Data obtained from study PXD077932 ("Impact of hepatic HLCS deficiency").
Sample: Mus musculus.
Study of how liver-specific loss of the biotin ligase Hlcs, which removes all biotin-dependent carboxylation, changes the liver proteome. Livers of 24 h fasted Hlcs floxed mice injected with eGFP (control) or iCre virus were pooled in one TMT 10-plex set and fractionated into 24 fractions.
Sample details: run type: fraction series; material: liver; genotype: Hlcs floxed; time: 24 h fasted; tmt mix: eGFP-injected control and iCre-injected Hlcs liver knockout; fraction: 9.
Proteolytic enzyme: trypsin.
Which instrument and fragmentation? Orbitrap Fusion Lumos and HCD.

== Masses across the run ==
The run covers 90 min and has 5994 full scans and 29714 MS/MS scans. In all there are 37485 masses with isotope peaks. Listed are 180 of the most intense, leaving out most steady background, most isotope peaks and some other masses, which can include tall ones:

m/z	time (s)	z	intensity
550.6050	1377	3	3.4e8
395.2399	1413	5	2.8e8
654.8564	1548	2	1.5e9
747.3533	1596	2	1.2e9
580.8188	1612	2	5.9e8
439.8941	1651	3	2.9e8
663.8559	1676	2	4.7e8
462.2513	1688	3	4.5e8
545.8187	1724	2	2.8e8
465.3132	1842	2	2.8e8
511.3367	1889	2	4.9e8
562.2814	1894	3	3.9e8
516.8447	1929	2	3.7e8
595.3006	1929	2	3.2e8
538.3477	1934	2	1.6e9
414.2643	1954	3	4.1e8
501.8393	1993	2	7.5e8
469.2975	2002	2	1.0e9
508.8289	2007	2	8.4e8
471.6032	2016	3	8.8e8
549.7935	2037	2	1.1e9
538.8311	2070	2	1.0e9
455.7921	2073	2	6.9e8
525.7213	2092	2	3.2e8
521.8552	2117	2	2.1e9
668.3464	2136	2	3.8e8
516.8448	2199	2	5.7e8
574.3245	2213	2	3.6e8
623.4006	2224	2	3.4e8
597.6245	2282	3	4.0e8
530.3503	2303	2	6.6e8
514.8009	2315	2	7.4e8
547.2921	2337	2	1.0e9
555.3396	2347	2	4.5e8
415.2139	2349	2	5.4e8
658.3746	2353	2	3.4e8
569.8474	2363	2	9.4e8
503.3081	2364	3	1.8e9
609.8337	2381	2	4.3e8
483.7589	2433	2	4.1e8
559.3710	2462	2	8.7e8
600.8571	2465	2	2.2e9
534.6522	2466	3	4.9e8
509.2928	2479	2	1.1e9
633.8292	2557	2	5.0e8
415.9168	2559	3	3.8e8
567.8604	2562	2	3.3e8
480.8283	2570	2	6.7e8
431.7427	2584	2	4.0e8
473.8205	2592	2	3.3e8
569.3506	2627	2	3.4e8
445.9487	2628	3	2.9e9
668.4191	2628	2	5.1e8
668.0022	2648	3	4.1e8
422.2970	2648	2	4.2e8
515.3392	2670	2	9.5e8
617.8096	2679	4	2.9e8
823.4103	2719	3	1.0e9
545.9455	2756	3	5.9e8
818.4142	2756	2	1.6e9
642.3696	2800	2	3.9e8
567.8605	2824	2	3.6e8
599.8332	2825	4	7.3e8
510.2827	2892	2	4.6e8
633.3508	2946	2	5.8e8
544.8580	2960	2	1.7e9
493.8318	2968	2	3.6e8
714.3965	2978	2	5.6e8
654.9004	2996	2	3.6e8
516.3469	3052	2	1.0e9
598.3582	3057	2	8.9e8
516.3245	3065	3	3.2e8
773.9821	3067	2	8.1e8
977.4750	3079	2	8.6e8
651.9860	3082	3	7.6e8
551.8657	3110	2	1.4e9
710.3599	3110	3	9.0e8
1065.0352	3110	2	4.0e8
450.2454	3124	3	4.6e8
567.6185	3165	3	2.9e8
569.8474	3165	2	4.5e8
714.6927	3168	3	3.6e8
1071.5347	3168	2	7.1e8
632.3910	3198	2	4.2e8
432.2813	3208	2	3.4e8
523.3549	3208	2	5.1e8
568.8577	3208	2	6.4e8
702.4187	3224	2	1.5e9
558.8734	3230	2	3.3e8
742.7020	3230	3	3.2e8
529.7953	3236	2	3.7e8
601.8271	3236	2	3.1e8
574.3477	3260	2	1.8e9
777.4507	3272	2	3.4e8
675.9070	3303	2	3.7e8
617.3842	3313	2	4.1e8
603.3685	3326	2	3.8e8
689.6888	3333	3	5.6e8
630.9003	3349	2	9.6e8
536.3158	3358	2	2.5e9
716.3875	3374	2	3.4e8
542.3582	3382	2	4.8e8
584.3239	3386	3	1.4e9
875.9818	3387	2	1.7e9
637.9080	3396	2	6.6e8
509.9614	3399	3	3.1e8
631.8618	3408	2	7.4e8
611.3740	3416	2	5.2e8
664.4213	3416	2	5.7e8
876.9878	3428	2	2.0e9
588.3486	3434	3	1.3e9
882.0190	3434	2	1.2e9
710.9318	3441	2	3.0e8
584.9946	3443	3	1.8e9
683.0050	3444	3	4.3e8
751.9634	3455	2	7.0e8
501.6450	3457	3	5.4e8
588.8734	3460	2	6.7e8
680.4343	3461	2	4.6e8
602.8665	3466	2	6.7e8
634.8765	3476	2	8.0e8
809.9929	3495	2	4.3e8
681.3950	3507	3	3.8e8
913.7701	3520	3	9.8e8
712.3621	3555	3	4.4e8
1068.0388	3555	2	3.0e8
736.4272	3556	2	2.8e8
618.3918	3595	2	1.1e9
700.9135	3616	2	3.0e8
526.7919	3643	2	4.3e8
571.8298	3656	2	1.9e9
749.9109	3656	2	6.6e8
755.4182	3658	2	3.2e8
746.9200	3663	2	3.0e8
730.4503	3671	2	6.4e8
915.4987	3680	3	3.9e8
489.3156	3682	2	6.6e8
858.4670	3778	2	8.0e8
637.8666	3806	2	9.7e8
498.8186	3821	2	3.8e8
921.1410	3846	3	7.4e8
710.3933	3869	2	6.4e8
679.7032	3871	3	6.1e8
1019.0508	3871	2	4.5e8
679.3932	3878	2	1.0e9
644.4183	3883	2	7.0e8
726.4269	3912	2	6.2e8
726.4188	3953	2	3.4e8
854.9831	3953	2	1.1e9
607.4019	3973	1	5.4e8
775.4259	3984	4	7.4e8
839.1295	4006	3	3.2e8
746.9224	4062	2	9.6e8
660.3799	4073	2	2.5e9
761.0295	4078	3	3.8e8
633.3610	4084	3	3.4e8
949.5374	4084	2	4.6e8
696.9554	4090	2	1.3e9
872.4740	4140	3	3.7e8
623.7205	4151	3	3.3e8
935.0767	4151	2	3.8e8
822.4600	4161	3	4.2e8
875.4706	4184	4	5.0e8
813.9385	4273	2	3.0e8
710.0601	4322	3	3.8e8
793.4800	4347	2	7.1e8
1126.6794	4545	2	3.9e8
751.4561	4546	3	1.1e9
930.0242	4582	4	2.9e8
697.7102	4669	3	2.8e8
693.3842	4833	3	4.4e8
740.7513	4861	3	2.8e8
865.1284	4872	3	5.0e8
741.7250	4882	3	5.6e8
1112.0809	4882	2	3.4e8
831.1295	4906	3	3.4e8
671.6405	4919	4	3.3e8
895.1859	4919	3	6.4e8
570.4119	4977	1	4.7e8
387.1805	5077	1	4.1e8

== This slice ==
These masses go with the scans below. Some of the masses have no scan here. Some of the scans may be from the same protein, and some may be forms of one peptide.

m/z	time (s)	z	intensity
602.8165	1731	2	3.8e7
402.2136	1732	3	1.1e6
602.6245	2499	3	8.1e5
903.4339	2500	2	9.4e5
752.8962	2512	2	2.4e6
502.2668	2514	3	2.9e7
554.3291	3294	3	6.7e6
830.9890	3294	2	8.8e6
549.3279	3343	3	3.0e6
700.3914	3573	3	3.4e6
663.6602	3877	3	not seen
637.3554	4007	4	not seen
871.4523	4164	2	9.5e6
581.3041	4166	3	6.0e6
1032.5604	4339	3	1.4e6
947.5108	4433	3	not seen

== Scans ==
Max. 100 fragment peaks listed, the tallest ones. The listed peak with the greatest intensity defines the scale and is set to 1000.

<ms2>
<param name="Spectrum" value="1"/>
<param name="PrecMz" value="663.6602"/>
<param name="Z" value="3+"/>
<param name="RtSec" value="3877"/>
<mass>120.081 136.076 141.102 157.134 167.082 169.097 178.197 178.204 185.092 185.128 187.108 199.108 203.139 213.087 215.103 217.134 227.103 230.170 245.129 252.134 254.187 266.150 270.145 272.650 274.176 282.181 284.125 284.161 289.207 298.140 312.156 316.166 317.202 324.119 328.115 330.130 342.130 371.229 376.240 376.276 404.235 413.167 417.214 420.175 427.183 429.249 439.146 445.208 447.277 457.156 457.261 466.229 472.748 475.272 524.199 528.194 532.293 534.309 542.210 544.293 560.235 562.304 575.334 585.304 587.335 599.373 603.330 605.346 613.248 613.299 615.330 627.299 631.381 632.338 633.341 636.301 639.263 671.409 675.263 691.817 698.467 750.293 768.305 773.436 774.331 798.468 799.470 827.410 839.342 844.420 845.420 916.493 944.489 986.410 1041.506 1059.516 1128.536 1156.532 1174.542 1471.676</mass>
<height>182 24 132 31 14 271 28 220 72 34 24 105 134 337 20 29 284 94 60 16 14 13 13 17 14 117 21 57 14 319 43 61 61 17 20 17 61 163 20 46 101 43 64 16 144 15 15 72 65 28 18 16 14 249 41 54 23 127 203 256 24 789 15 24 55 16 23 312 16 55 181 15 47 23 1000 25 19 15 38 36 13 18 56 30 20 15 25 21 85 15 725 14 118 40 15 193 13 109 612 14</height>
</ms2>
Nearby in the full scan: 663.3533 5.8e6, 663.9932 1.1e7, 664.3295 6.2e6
Peaks accounted for: b5 at 633.34, b4 at 562.30, b7 at 845.42, b10 at 1174.54, int. PD at 213.09, int. PEA at 298.14, a5 at 605.35, int. PE at 227.10, int. AP at 169.10, b4-H2O at 544.29, b3 at 475.27, int. PDVDD at 542.21, b9 at 1059.52, imm. F at 120.08, b5-H2O at 615.33, y4 at 371.23, int. PDVD at 427.18, y2 at 203.14, int. AP-CO at 141.10, a4 at 534.31, b8 at 944.49, int. PAL at 282.18, b10-H2O at 1156.53, int. PE-CO at 199.11, b2 at 404.24, cleaved tag at 230.17, int. PEAF at 445.21, int. PD-CO at 185.09, a3 at 447.28, int. AFP at 316.17, int. DPE at 342.13, b1 at 317.20, int. FP at 245.13, int. PEAFPA at 613.30, int. DPEA at 413.17, int. PDV at 312.16, y2-H2O at 185.13, int. FP-CO at 217.13, int. DDPE at 457.16, int. DV-CO at 187.11, b7-H2O at 827.41, int. APD at 284.13, int. DDP at 328.12, a2 at 376.24, int. DV at 215.10, int. PDVDDP at 639.26, b3-H2O at 457.26, int. DPE-H2O at 324.12, int. DVD at 330.13, b9-H2O at 1041.51, int. FPAL at 429.25, a8 at 916.49, b13 at 1471.68, y3 at 274.18, a1 at 289.21
Leading candidate: (tmt)-SSASAPDVDDPEAFPALA
Confidence in the match: 0.99
Protein: SERPINE1 mRNA-binding protein 1 (Serbp1, Q9CY58)

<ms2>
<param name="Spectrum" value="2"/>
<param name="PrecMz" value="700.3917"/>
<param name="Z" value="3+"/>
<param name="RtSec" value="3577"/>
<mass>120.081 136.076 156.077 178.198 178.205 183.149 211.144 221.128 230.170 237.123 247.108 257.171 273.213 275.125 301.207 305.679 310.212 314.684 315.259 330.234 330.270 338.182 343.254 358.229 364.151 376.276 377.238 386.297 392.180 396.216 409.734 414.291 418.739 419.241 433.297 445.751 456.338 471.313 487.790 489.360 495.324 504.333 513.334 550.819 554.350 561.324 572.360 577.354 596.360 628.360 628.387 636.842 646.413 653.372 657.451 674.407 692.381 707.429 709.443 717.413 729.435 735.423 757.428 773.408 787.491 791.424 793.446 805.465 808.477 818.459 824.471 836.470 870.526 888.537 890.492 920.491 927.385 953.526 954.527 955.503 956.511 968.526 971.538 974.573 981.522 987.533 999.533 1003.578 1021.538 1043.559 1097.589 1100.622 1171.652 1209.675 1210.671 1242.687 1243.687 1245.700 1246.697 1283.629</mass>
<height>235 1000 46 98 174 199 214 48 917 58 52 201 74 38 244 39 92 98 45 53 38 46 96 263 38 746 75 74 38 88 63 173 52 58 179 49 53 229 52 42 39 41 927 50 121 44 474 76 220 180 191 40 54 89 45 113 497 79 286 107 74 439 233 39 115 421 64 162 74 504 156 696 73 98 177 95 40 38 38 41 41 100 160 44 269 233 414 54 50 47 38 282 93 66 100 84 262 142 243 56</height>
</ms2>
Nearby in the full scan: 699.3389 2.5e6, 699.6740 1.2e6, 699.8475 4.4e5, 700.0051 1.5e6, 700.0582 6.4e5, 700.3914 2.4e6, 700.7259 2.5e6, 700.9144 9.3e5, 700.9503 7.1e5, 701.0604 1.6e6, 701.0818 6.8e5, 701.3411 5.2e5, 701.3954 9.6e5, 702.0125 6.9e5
Peaks accounted for: imm. Y at 136.08, y2 at 513.33, cleaved tag at 230.17, y1 at 376.28, b5 at 836.47, b5-H2O at 818.46, b3 at 572.36, b4 at 735.42, y4 at 791.42, b6 at 999.53, y7 at 1100.62, b6-H2O at 981.52, b1 at 358.23, b2 at 471.31, int. PL at 211.14, y2 2+ at 257.17, int. PL-CO at 183.15, y3 at 628.36, y5 at 890.49, a6 at 971.54, b3-H2O at 554.35, b4-H2O at 717.41, y3 2+ at 314.68, int. PLV at 310.21, y4 2+ at 396.22, a4 at 707.43, a5 at 808.48, b8 at 1209.68, y6 at 1003.58, a1 at 330.23, y7 2+ at 550.82, y5 2+ at 445.75, y2-H2O at 495.32, y3-H2O 2+ at 305.68, y4-H2O at 773.41
Leading candidate: (tmt)-QLTYTYPLVYDHK(tmt)
Confidence in the match: 0.99
Protein: Deoxyribonuclease-2-alpha (Dnase2, P56542)
Likely co-fragmented peptide: (tmt)-AIYDIYGK(tmt) (2+, m/z 700.91): b2 at 414.29, y2 at 433.30, b3 at 577.35, y3 at 596.36, b4 at 692.38, y4 at 709.44, b5 at 805.47, y5 at 824.47, b6 at 968.53, y6 at 987.53

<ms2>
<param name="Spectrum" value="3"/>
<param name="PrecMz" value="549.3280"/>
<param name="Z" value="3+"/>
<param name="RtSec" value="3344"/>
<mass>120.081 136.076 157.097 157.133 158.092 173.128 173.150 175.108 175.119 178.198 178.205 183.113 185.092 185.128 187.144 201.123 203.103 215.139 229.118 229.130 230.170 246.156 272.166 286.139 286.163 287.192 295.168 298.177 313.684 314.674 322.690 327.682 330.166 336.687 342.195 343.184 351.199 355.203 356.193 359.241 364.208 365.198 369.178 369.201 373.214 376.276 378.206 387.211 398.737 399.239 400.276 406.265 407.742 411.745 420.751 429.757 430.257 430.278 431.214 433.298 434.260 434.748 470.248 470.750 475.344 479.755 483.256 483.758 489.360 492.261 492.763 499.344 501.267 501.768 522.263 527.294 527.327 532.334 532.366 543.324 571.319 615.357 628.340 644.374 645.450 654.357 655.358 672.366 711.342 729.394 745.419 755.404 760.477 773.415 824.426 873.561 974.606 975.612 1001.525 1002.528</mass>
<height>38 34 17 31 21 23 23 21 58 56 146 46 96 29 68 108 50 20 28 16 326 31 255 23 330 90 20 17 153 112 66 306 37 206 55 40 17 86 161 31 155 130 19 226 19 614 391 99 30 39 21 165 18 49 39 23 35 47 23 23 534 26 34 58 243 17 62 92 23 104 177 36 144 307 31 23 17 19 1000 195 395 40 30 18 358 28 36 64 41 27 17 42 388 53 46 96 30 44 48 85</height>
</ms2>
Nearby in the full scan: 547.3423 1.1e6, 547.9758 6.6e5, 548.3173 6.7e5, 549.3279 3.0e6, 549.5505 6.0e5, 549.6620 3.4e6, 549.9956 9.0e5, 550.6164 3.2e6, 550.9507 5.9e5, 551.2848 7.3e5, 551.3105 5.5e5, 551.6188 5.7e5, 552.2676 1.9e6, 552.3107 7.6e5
Peaks accounted for: y3 at 532.37, y1 at 376.28, b2 at 434.26, b3 at 571.32, b5-H2O 2+ at 378.21, y5 at 760.48, y4 at 645.45, b3 2+ at 286.16, cleaved tag at 230.17, b4-H2O 2+ at 327.68, y2 at 475.34, b4 2+ at 336.69, precursor-H2O 3+ at 543.32, a2 at 406.27, b7 2+ at 501.27, int. ID-CO at 201.12, b7-H2O 2+ at 492.26, b5 2+ at 387.21, y6 at 873.56, int. TT-H2O at 185.09, b1 at 287.19, int. TI-CO at 187.14, b4 at 672.37, b5 at 773.42, int. TT at 203.10, b7 at 1001.53, b5-H2O at 755.40, imm. F at 120.08, int. TID at 330.17, y7 at 974.61, b4-H2O at 654.36, int. ID at 229.12, b6-H2O 2+ at 434.75, int. DIG at 286.14, int. TTID at 431.21, int. TT-CO at 175.11, int. TI at 215.14, a4 at 644.37, int. GV at 157.10, a5 at 745.42
Leading candidate: (tmt)-GFHTTIDIGVK(tmt)
Confidence in the match: 0.99
Protein: Calponin-3 (Cnn3, Q9DAW9)

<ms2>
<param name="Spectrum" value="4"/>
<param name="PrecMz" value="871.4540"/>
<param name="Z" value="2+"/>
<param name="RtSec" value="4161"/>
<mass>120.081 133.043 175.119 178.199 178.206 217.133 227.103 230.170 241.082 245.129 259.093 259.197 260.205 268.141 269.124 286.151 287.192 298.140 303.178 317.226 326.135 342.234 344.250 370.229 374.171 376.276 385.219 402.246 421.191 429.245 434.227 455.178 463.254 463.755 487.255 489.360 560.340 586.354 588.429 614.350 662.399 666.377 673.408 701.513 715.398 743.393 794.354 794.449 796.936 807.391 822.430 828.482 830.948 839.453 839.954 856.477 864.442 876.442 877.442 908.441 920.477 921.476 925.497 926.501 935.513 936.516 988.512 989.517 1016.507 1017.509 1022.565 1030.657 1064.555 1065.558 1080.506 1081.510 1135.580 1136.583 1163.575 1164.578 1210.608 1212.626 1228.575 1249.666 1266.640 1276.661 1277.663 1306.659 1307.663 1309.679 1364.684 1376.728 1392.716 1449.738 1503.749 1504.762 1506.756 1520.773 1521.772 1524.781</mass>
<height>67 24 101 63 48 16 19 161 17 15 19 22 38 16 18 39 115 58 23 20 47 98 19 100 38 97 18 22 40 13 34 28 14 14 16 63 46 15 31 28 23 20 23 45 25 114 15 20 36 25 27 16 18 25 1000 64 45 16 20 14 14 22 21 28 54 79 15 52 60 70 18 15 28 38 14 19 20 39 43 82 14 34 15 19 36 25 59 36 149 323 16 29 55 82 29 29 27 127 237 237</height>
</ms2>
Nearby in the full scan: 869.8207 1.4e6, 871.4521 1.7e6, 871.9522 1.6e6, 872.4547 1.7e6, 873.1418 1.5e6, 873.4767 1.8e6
Peaks accounted for: cleaved tag at 230.17, b1 at 287.19, b5-CH4SO at 743.39, y1 at 175.12, b2-CH4SO at 370.23, b7-CH4SO iso1 at 1017.51, imm. F at 120.08, b6-CH4SO at 856.48, b7-CH4SO at 1016.51, y7 at 935.51, b8-CH4SO at 1163.58, y2-NH3 at 286.15, b2 at 434.23, y8 at 1064.56, b4-CH4SO at 614.35, y6 at 822.43, precursor-CH4SO 2+ at 839.45, b5 at 807.39, b9-CH4SO at 1276.66, imm. C(cam) at 133.04, y5 at 662.40, y2 at 303.18, y3 at 402.25, a1 at 259.20, y3-NH3 at 385.22, b6 at 920.48, b7 at 1080.51
Leading candidate: (tmt)-GM(ox)PFELC(cam)FLVQR
Confidence in the match: 0.90
Protein: Galectin-9 (Lgals9, O08573)

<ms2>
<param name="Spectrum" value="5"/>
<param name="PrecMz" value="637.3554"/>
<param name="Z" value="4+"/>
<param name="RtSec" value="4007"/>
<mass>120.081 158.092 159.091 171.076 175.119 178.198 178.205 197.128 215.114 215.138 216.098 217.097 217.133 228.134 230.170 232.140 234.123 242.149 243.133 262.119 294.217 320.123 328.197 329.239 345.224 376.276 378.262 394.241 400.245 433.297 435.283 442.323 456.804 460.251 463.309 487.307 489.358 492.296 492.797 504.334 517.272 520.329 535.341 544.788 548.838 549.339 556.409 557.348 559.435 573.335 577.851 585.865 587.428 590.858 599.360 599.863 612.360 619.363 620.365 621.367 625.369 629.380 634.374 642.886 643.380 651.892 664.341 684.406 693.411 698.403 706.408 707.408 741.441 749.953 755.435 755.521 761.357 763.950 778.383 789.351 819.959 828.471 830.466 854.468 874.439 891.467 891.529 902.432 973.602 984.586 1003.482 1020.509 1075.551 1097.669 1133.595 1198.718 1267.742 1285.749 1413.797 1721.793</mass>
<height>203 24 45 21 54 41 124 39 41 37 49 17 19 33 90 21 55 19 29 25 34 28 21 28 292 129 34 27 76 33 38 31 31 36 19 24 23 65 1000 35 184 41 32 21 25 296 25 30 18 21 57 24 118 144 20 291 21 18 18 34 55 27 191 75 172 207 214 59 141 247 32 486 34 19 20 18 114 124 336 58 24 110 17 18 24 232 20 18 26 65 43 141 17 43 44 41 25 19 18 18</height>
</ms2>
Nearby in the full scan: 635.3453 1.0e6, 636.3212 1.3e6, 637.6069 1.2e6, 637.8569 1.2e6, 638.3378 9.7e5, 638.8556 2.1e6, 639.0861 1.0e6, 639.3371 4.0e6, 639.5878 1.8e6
Peaks accounted for: b5 2+ at 492.80, b9 2+ at 707.41, y7 at 778.38, b6 2+ at 549.34, y3 at 345.22, b7 2+ at 599.86, b9-H2O 2+ at 698.40, y8 at 891.47, y6 at 664.34, imm. F at 120.08, b8-H2O 2+ at 634.37, y5 at 517.27, b8 2+ at 643.38, b7-H2O 2+ at 590.86, y9 at 1020.51, b10 2+ at 763.95, b1 at 587.43, y7-NH3 at 761.36, b11 2+ at 828.47, cleaved tag at 230.17, b5 at 984.59, int. NF-CO at 234.12, y1 at 175.12, int. SQ at 216.10, y10 at 1133.60, b6 at 1097.67, y9-NH3 at 1003.48, b7 at 1198.72, y2-NH3 at 215.11, int. IT-H2O at 197.13, b4 2+ at 435.28, int. IT at 215.14, y4 at 460.25, b1 2+ at 294.22, b3 2+ at 378.26, int. IN at 228.13, int. LE at 243.13, int. FGD at 320.12, b8-H2O at 1267.74, int. NF at 262.12, y1-NH3 at 158.09, b11-NH3 2+ at 819.96, y8-NH3 at 874.44, y3-NH3 at 328.20, y2 at 232.14, b10-NH3 2+ at 755.44, int. QL at 242.15, b8 at 1285.75, b9 at 1413.80, a1 at 559.44, b3 at 755.52
Leading candidate: (tmt)-K(tmt)PANDITSQLEINFGDLGR
Confidence in the match: 0.99
Protein: SERPINE1 mRNA-binding protein 1 (Serbp1, Q9CY58)

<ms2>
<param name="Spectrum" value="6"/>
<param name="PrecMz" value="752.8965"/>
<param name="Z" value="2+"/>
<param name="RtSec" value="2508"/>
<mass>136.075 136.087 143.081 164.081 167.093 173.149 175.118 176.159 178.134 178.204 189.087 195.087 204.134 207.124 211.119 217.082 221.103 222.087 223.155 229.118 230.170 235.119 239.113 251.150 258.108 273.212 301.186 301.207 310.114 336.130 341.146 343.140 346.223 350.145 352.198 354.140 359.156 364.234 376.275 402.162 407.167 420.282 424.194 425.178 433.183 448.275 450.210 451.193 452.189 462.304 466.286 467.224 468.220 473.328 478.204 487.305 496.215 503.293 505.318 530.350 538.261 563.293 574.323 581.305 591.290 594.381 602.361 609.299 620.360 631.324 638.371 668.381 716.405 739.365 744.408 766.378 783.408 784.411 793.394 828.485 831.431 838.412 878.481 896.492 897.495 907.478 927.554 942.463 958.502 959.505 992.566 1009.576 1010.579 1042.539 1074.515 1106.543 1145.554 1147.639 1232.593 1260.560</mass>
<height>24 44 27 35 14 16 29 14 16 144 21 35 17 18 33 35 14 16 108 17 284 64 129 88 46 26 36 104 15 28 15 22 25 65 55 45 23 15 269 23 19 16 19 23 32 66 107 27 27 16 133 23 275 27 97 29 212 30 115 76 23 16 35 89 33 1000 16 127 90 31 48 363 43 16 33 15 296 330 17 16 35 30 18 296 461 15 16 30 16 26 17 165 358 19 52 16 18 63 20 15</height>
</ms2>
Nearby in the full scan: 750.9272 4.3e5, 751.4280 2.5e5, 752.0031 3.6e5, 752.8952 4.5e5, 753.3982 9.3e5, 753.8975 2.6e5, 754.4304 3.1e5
Peaks accounted for: y3 at 668.38, y5 at 896.49, y4 at 783.41, cleaved tag at 230.17, a5 at 468.22, y1 at 376.28, b5 at 496.22, y6 at 1009.58, b6 at 609.30, y2 at 505.32, b5-H2O at 478.20, a6 at 581.31, int. THL at 352.20, b3 at 258.11, int. DTH at 354.14, b6-H2O at 591.29, y2-H2O at 487.31, int. DTH-H2O at 336.13, b2 at 143.08, imm. Y at 136.08, int. ADTH at 425.18, b4 at 359.16, int. DTHL at 467.22, y5-H2O at 878.48, int. HLI at 364.23, y4-NH3 at 766.38, b4-H2O at 341.15
Leading candidate: AADTHLIDYEK(tmt)
Confidence in the match: 0.99
Protein: Ectonucleoside triphosphate diphosphohydrolase 5 (Entpd5, Q9WUZ9)

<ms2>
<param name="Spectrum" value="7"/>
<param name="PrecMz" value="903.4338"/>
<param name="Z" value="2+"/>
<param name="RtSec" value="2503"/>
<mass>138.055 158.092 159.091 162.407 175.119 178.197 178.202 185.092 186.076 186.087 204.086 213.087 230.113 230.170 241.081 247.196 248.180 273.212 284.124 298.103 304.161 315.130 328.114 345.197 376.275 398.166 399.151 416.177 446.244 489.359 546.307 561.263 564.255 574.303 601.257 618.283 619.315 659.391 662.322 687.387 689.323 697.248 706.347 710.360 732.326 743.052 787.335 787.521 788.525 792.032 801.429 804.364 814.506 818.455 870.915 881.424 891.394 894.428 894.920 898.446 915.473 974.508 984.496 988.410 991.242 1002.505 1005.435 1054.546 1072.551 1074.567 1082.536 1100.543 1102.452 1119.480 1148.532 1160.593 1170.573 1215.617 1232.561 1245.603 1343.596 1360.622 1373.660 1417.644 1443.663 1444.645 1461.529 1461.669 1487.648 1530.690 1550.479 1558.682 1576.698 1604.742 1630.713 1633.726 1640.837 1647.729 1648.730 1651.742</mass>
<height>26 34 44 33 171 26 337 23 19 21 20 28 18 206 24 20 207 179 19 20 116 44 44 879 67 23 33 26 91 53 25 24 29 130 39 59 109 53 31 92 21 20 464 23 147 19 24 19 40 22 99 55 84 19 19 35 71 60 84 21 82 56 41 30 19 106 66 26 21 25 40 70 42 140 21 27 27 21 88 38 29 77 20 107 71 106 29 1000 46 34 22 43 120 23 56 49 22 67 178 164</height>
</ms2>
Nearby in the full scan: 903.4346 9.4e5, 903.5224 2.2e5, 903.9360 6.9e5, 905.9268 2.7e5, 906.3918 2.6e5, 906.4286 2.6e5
Peaks accounted for: y12 at 1461.67, b1 at 345.20, cleaved tag at 230.17, y1 at 175.12, y9 at 1119.48, b3 at 574.30, y2 at 304.16, b7 at 1002.51, y12-NH3 at 1444.65, b5 at 801.43, b4 at 687.39, b2 at 446.24, y10 at 1232.56, precursor-NH3 2+ at 894.92, b6 at 915.47, y11 at 1360.62, y12-H2O at 1443.66, y7 at 891.39, y8 at 1005.44, precursor-H2O 2+ at 894.43, y5 at 618.28, a7 at 974.51, y6 at 804.36, a4 at 659.39, int. GQE at 315.13, imm. W at 159.09, y9-NH3 at 1102.45, b7-H2O at 984.50, y5-NH3 at 601.26, b9 at 1245.60, y1-NH3 at 158.09, y8-NH3 at 988.41, y11-NH3 at 1343.60, b8-H2O at 1170.57, y3-NH3 at 416.18, a3 at 546.31, y6-NH3 at 787.34, y4 at 561.26, int. GQ at 186.09, b6-NH3 at 898.45, b10 at 1373.66, int. TQ at 230.11
Leading candidate: (tmt)-N(deam)TQINNSWGQEER
Confidence in the match: 0.99
Protein: Galectin-9 (Lgals9, O08573)

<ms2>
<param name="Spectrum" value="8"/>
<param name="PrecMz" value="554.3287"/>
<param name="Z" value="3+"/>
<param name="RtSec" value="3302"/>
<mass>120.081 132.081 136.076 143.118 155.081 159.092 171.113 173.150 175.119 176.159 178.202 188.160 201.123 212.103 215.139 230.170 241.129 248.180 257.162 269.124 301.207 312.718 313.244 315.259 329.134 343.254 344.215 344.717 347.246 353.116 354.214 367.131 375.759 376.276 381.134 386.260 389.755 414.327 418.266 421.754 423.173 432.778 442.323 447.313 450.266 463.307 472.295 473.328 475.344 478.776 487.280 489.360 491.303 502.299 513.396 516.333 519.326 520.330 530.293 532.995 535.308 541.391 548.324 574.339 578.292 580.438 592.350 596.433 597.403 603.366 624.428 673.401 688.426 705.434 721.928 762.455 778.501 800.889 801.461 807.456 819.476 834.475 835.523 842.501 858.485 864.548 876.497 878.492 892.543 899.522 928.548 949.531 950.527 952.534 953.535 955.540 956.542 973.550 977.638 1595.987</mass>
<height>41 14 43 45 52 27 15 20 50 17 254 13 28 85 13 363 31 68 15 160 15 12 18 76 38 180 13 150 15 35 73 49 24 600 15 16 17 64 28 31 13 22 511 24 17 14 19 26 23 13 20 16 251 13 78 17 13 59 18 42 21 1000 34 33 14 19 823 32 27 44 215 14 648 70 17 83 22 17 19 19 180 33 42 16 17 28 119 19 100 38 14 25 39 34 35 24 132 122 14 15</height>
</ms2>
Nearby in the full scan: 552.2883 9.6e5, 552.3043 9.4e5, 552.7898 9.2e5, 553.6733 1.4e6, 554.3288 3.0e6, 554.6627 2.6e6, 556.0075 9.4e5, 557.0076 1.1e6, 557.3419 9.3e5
Peaks accounted for: b3 at 541.39, y3 at 592.35, b4 at 688.43, y1 at 376.28, b2 at 442.32, cleaved tag at 230.17, y2 at 491.30, b4-CH4SO at 624.43, b1 at 343.25, y6 at 819.48, int. PGGG at 269.12, b8 at 956.54, y8 at 973.55, y7 at 876.50, b8-CH4SO at 892.54, int. PGG at 212.10, y5 at 762.46, a3 at 513.40, a1 at 315.26, y4 at 705.43, a2 at 414.33, int. PG at 155.08, int. GI-CO at 143.12, precursor-CH4SO 3+ at 533.00, b7-CH4SO at 835.52, b7 at 899.52, precursor-H2O 3+ at 548.32, y3-H2O at 574.34, y8-H2O at 955.54, b6-CH4SO at 778.50, y8 2+ at 487.28, y6-H2O at 801.46, y7-H2O at 858.49, b6 at 842.50, int. GI at 171.11, a8 at 928.55, int. IT at 215.14, y4-H2O 2+ at 344.22
Leading candidate: (tmt)-IVVM(ox)PGGGITDK(tmt)
Confidence in the match: 0.99
Protein: Copper homeostasis protein cutC homolog (Cutc, Q9D8X1)

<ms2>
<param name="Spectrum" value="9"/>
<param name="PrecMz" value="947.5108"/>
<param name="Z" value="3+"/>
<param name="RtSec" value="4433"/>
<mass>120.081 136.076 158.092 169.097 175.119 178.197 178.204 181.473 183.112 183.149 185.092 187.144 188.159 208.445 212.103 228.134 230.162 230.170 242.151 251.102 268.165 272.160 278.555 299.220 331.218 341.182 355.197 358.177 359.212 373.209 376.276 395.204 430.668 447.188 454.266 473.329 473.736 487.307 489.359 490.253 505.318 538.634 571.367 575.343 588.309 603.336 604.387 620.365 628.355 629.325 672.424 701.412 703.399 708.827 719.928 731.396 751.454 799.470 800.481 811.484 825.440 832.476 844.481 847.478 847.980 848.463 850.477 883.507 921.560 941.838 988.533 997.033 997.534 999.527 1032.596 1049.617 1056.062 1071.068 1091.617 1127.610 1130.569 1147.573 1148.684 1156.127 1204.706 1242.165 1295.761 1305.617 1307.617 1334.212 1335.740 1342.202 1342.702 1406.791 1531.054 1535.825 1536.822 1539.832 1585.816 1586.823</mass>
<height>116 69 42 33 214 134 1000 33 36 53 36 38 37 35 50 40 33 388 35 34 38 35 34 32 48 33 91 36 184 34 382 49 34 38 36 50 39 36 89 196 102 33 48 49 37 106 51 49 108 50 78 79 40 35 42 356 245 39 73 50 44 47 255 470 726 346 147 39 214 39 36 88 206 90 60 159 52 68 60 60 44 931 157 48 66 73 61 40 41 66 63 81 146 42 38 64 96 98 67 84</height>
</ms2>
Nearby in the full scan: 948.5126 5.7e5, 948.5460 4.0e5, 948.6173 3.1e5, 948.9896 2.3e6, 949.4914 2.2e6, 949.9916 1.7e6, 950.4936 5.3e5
Peaks accounted for: y10 at 1147.57, b13 2+ iso1 at 847.98, b13 2+ at 847.48, cleaved tag at 230.17, b4 at 731.40, y7 at 848.46, b5 at 844.48, y1 at 175.12, b16 2+ iso1 at 997.53, b2 at 490.25, b1 at 359.21, imm. F at 120.08, b9 2+ at 628.36, b3 at 603.34, b16 2+ at 997.03, y14 iso1 at 1586.82, y14 at 1585.82, b10-NH3 at 1335.74, a3 at 575.34, a1 at 331.22, y1-NH3 at 158.09, a4 at 703.40, y8-NH3 2+ at 473.74, precursor-NH3 3+ at 941.84, int. PSDF at 447.19, int. LPG at 268.17, y5 at 588.31
Leading candidate: (tmt)-EMIQLPGTRPILDPSDFLGLQDR
Confidence in the match: 0.90
Protein: NADPH:adrenodoxin oxidoreductase, mitochondrial (Fdxr, Q61578)

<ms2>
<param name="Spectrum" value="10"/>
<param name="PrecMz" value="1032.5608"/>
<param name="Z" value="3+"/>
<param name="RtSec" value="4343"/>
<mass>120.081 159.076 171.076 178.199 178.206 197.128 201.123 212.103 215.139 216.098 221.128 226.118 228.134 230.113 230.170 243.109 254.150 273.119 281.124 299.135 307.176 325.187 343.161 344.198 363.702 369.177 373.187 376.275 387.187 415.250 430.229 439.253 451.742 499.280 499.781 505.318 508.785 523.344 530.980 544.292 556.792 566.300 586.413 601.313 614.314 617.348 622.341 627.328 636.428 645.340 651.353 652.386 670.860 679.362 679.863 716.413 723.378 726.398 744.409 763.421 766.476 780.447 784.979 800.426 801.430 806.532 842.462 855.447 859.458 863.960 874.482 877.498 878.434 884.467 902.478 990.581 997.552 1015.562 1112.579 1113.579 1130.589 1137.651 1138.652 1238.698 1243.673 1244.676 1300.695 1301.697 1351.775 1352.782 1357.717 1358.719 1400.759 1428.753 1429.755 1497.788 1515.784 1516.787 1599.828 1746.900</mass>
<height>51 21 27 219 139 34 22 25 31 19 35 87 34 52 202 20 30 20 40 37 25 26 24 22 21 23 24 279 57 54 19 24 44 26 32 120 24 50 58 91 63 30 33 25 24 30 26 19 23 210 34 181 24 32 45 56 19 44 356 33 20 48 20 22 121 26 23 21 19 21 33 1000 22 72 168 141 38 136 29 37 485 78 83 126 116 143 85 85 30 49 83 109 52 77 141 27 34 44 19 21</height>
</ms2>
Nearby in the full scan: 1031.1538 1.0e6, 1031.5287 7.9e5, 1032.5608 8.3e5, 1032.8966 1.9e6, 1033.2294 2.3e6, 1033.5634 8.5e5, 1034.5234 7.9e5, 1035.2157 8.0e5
Peaks accounted for: y5 at 877.50, b9 at 1130.59, b5 at 744.41, y1 at 376.28, b4 at 645.34, cleaved tag at 230.17, y3 at 652.39, b7 at 902.48, b10 iso1 at 1244.68, y6 at 990.58, b8 at 1015.56, y8 at 1238.70, b6 at 801.43, y2 at 505.32, b10 at 1243.67, b12 iso1 at 1358.72, b3 at 544.29, int. PQ at 226.12, b11 iso1 at 1301.70, b11 at 1300.70, b12 at 1357.72, y7 iso1 at 1138.65, y7 at 1137.65, b13 at 1428.75, b7-H2O at 884.47, int. ETVG at 387.19, a5 at 716.41, b2 at 415.25, a13 at 1400.76, int. TQ at 230.11, imm. F at 120.08, y9 iso1 at 1352.78, y4 at 780.45, b5-H2O at 726.40, b14 iso1 at 1516.79, b8-H2O at 997.55, b9-H2O iso1 at 1113.58, int. TL-H2O at 197.13, b14 at 1515.78, int. LGG at 228.13, y4-NH3 at 763.42, a7 at 874.48, int. TL at 215.14, a4 at 617.35, y9 at 1351.78, b9-H2O at 1112.58, int. TQ-H2O at 212.10, int. DLGG at 343.16, int. PQF at 373.19, y5 2+ at 439.25, int. TV at 201.12, int. GT at 159.08, int. GGAS at 273.12, int. GAS at 216.10, b4-H2O at 627.33, int. STQI at 430.23
Leading candidate: (tmt)-GQETVGTLDLGGASTQITFLPQFEK(tmt)
Confidence in the match: 0.99
Protein: Ectonucleoside triphosphate diphosphohydrolase 5 (Entpd5, Q9WUZ9)

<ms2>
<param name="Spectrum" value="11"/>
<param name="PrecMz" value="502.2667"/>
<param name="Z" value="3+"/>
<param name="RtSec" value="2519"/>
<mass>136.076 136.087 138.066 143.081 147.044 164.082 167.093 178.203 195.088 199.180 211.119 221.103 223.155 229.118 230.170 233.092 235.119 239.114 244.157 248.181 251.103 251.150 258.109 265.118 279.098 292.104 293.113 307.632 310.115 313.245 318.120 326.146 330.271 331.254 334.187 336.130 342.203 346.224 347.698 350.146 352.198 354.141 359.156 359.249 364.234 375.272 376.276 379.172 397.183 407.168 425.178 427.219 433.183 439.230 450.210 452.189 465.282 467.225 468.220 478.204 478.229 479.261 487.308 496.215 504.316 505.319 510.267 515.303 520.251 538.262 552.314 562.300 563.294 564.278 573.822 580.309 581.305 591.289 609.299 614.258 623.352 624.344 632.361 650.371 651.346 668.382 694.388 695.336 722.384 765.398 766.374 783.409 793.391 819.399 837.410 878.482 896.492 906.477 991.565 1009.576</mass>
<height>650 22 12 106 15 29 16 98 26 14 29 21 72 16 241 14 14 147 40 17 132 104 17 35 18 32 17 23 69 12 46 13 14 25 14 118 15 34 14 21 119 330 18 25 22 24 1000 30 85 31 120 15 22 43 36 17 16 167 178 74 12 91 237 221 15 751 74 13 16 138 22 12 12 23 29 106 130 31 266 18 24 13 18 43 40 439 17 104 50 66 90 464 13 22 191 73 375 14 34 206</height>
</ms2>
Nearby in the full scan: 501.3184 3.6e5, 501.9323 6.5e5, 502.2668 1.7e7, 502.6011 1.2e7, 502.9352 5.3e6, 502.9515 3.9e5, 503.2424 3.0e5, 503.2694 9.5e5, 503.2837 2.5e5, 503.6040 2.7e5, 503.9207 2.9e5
Same neutral mass as scan 6, in a different charge state and at about the same time. The peaks in common include that scan's b5, b6, y1, y2, y3, y4, y5 and y6.
Peaks accounted for: y1 at 376.28, y2 at 505.32, imm. Y at 136.08, y4 at 783.41, y3 at 668.38, y5 at 896.49, int. DTH at 354.14, b6 at 609.30, cleaved tag at 230.17, y2-H2O at 487.31, b5 at 496.22, y6 at 1009.58, b8 at 837.41, a5 at 468.22, int. DTHL at 467.23, int. TH at 239.11, int. DY-CO at 251.10, a6 at 581.31, int. ADTH at 425.18, int. THL at 352.20, int. DTH-H2O at 336.13, b2 at 143.08, int. HL at 251.15, int. HLID at 479.26, b5-H2O at 478.20, y5-H2O at 878.48, int. HL-CO at 223.16, y4-H2O at 765.40, b7 at 722.38, y3-H2O at 650.37, y2-H2O 2+ at 244.16, int. YE-CO at 265.12, y6-H2O at 991.57, b6-H2O at 591.29, int. TH-CO at 211.12, y7 2+ at 573.82, y1-NH3 at 359.25, int. HLI at 364.23, b8-H2O at 819.40, int. TH-H2O at 221.10, int. DY at 279.10, b4 at 359.16, int. YE at 293.11, a7 at 694.39, b3 at 258.11, int. THLI at 465.28, int. ID at 229.12, int. LID at 342.20, int. THL-H2O at 334.19, y8 2+ at 624.34
Leading candidate: AADTHLIDYEK(tmt)
Confidence in the match: 0.99
Protein: Ectonucleoside triphosphate diphosphohydrolase 5 (Entpd5, Q9WUZ9)

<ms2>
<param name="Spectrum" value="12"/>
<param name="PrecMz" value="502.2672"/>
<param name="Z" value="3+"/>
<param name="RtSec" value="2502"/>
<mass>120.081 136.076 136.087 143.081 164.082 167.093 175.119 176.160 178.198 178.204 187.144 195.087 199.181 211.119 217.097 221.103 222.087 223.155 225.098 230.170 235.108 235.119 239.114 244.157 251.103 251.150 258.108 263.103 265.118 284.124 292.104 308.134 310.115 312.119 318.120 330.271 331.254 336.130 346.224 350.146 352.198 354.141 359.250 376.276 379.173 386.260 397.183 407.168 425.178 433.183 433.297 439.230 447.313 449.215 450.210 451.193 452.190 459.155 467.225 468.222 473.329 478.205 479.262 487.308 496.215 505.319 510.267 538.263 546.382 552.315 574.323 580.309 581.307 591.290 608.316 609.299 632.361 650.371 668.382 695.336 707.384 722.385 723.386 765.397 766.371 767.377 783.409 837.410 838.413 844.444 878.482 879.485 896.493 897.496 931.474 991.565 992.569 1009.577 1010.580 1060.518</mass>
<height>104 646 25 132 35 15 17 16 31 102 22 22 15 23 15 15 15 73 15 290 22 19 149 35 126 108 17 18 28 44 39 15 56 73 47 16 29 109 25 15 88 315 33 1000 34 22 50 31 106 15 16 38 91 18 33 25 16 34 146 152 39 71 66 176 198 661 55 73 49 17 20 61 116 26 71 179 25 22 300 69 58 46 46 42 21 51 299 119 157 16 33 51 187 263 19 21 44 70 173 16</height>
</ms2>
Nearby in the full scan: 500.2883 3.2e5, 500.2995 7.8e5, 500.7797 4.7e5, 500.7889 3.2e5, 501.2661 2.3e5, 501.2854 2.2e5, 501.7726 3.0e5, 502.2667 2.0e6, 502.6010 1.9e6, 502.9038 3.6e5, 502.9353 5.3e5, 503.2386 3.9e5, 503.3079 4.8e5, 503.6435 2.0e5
Same neutral mass as scan 6, at another charge and at about the same time. The peaks in common include scan 6's b5, b6, y1, y2, y3, y4, y5 and y6.
Peaks accounted for: y1 at 376.28, y2 at 505.32, imm. Y at 136.08, int. DTH at 354.14, y3 at 668.38, y4 at 783.41, cleaved tag at 230.17, b5 at 496.22, y5 at 896.49, b6 at 609.30, y2-H2O at 487.31, a5 at 468.22, int. TH at 239.11, int. DTHL at 467.23, b2 at 143.08, b8 at 837.41, a6 at 581.31, int. DTH-H2O at 336.13, int. HL at 251.15, int. ADTH at 425.18, int. THL at 352.20, int. HL-CO at 223.16, b5-H2O at 478.21, y6 at 1009.58, int. HLID at 479.26, b7 at 722.39, y4-H2O at 765.40, y2-H2O 2+ at 244.16, y5-H2O at 878.48, y1-NH3 at 359.25, b6-H2O at 591.29, int. TH-CO at 211.12, y3-H2O at 650.37, y6-H2O at 991.57, b3 at 258.11, int. TH-H2O at 221.10
Leading candidate: AADTHLIDYEK(tmt)
Confidence in the match: 0.99
Protein: Ectonucleoside triphosphate diphosphohydrolase 5 (Entpd5, Q9WUZ9)

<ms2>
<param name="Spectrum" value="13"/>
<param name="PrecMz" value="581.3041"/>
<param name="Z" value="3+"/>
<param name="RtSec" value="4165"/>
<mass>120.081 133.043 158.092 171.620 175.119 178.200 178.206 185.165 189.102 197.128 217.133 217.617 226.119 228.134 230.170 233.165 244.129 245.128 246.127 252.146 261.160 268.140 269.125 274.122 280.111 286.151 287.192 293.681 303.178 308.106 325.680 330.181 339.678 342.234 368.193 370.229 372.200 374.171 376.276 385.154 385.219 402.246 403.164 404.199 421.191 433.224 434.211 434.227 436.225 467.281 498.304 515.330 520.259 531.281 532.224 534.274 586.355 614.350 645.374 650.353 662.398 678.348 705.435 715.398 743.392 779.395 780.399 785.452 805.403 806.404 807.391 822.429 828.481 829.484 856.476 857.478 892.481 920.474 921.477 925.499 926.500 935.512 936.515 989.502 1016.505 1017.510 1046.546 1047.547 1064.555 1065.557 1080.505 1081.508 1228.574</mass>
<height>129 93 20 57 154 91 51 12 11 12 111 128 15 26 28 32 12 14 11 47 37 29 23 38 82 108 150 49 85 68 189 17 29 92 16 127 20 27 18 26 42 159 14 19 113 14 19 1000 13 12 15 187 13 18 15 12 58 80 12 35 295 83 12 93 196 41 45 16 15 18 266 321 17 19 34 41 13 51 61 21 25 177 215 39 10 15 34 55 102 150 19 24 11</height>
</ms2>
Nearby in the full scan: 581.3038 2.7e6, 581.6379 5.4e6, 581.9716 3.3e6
The same neutral mass as scan 4, in a different charge state and at about the same time. Shared peaks include scan 4's b7, y1, y2, y3, y5, y6, y7 and y8.
Peaks accounted for: b2 at 434.23, y6 at 822.43, y5 at 662.40, b5 at 807.39, b5-CH4SO at 743.39, y4 at 515.33, y7 at 935.51, y3 at 402.25, y1 at 175.12, b1 at 287.19, imm. F at 120.08, b2-CH4SO at 370.23, int. LC(cam)F at 421.19, int. PF-CO at 217.13, y2-NH3 at 286.15, y8 at 1064.56, imm. C(cam) at 133.04, y2 at 303.18, b4 at 678.35, int. C(cam)F-CO at 280.11, b4-CH4SO at 614.35, int. C(cam)F at 308.11, b6 at 920.47, y3-NH3 at 385.22, a5 at 779.40, int. LC(cam) at 274.12, int. FL at 261.16, a4 at 650.35, y8-H2O at 1046.55, b6-CH4SO at 856.48, int. FL-CO at 233.17, cleaved tag at 230.17, int. PFE at 374.17, int. VQ at 228.13, int. ELC(cam)-H2O at 385.15, b7 iso1 at 1081.51, y1-NH3 at 158.09, b7 at 1080.51, b3 at 531.28, y6-NH3 at 805.40, y4-NH3 at 498.30, int. ELC(cam) at 403.16, int. PF at 245.13, a6 at 892.48, int. C(cam)FLV at 520.26, y5-NH3 at 645.37, b3-CH4SO at 467.28, int. LC(cam)FL at 534.27, int. LC(cam)-CO at 246.13, b7-CH4SO at 1016.51
Leading candidate: (tmt)-GM(ox)PFELC(cam)FLVQR
Confidence in the match: 0.99
Protein: Galectin-9 (Lgals9, O08573)

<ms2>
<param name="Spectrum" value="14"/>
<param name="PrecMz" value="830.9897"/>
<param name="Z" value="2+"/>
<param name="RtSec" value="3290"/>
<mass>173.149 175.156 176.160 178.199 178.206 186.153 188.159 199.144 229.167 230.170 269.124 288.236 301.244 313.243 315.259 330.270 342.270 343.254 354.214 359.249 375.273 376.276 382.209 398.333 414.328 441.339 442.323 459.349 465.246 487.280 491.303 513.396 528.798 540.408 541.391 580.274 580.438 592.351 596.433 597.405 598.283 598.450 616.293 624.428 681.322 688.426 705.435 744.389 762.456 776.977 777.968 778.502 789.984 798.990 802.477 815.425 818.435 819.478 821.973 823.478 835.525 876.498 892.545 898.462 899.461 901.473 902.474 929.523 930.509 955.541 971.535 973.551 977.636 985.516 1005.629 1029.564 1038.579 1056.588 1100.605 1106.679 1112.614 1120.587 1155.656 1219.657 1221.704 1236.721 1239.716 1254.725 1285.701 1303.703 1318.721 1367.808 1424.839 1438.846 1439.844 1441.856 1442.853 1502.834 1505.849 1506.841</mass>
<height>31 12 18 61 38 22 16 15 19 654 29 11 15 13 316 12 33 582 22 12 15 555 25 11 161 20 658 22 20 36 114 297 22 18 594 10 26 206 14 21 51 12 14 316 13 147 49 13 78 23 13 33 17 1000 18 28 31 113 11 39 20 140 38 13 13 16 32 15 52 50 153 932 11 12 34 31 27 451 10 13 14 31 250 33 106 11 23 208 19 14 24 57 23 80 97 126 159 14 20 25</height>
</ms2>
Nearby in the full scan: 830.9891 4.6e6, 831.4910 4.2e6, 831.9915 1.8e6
Same neutral mass as scan 8, at another charge and at about the same time. The peaks in common include that scan's y2, y3, y4, y5, y6, y7, y8 and y8 2+.
Peaks accounted for: precursor-CH4SO 2+ at 798.99, y8 at 973.55, b2 at 442.32, cleaved tag at 230.17, b3 at 541.39, b1 at 343.25, y1 at 376.28, y9-CH4SO at 1056.59, a1 at 315.26, b4-CH4SO at 624.43, a3 at 513.40, y10-CH4SO at 1155.66, y11-CH4SO at 1254.73, y3 at 592.35, a2 at 414.33, b4 at 688.43, y7 at 876.50, y2 at 491.30, y6 at 819.48, b11-CH4SO at 1221.70, y5 at 762.46, y8-H2O at 955.54, y4 at 705.44, b8-CH4SO at 892.55, y8 2+ at 487.28, b9-CH4SO at 1005.63, b6-CH4SO at 778.50, y10 at 1219.66, y9 at 1120.59, int. PGGG at 269.12, int. PGGGI at 382.21, y11 at 1318.72, b7-CH4SO at 835.53, b11 at 1285.70, int. VV at 199.14, b10-CH4SO at 1106.68, y1-NH3 at 359.25
Leading candidate: (tmt)-IVVM(ox)PGGGITDK(tmt)
Confidence in the match: 0.99
Protein: Copper homeostasis protein cutC homolog (Cutc, Q9D8X1)

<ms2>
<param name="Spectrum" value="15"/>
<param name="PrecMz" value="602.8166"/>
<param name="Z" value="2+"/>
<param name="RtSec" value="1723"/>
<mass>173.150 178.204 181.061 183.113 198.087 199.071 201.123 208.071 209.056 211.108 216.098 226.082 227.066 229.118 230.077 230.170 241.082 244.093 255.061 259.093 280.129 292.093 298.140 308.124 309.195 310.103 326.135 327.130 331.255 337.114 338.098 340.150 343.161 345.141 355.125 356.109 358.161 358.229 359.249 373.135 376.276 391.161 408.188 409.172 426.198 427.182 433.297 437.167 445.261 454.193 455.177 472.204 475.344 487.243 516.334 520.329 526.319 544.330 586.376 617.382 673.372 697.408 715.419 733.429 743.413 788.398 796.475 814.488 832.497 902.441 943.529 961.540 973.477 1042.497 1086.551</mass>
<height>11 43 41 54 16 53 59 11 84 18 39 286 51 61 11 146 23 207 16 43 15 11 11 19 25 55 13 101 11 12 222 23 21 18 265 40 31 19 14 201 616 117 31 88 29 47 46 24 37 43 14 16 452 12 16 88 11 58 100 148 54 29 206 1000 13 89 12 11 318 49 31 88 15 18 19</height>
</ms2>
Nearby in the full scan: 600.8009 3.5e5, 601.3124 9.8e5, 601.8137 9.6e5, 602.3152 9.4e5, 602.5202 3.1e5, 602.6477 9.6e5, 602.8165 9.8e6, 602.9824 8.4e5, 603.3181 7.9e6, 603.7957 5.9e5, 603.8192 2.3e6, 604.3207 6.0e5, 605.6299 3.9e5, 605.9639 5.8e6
Peaks accounted for: y4 at 733.43, y1 at 376.28, y2 at 475.34, y5 at 832.50, b2-H2O at 226.08, b3-H2O at 355.13, b2 at 244.09, y4-H2O at 715.42, b3 at 373.14, cleaved tag at 230.17, y3-H2O at 586.38, y6 at 961.54, int. EV at 229.12, int. EV-CO at 201.12, b2-NH3 at 227.07, b4-H2O at 454.19, int. EE at 259.09, b3-NH3 at 356.11, a2 at 216.10, y6-H2O at 943.53, int. EVE at 358.16, int. EE-H2O at 241.08, int. EVE-H2O at 340.15, int. NEV at 343.16, int. EV-H2O at 211.11, a3 at 345.14, b4 at 472.20, y1-NH3 at 359.25, b4-NH3 at 455.18, y5-H2O at 814.49
Leading candidate: ENEVEEVK(tmt)
Confidence in the match: 0.99
Protein: SERPINE1 mRNA-binding protein 1 (Serbp1, Q9CY58)

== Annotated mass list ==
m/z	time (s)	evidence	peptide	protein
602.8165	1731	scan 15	ENEVEEVK(tmt)	Serbp1
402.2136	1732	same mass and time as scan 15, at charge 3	ENEVEEVK(tmt)	Serbp1
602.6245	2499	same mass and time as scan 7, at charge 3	(tmt)-N(deam)TQINNSWGQEER	Lgals9
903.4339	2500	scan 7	(tmt)-N(deam)TQINNSWGQEER	Lgals9
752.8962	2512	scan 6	AADTHLIDYEK(tmt)	Entpd5
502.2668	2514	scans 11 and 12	AADTHLIDYEK(tmt)	Entpd5
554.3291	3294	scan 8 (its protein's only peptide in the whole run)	(tmt)-IVVM(ox)PGGGITDK(tmt)	Cutc (rests on one peptide)
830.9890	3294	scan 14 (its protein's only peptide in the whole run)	(tmt)-IVVM(ox)PGGGITDK(tmt)	Cutc (rests on one peptide)
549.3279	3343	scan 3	(tmt)-GFHTTIDIGVK(tmt)	Cnn3
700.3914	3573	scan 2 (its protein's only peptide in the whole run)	(tmt)-QLTYTYPLVYDHK(tmt)	Dnase2 (rests on one peptide)
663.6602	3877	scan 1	(tmt)-SSASAPDVDDPEAFPALA	Serbp1
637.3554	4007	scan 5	(tmt)-K(tmt)PANDITSQLEINFGDLGR	Serbp1
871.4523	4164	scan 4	(tmt)-GM(ox)PFELC(cam)FLVQR	Lgals9
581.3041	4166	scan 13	(tmt)-GM(ox)PFELC(cam)FLVQR	Lgals9
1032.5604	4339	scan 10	(tmt)-GQETVGTLDLGGASTQITFLPQFEK(tmt)	Entpd5
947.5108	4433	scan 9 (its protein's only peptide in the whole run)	(tmt)-EMIQLPGTRPILDPSDFLGLQDR	Fdxr (rests on one peptide)

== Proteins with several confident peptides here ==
- Scans 1, 5 and 15: 3 peptides of SERPINE1 mRNA-binding protein 1 (Serbp1, Q9CY58). These scans cover residues 273-280, 345-363 and 390-407 of its 407 residues.
- Scans 4, 7 and 13: 2 peptides of Galectin-9 (Lgals9, O08573). These scans cover residues 95-106 and 278-290 of its 353 residues.
- Scans 6, 10, 11 and 12: 2 peptides of Ectonucleoside triphosphate diphosphohydrolase 5 (Entpd5, Q9WUZ9). These scans cover residues 190-214 and 335-345 of its 427 residues.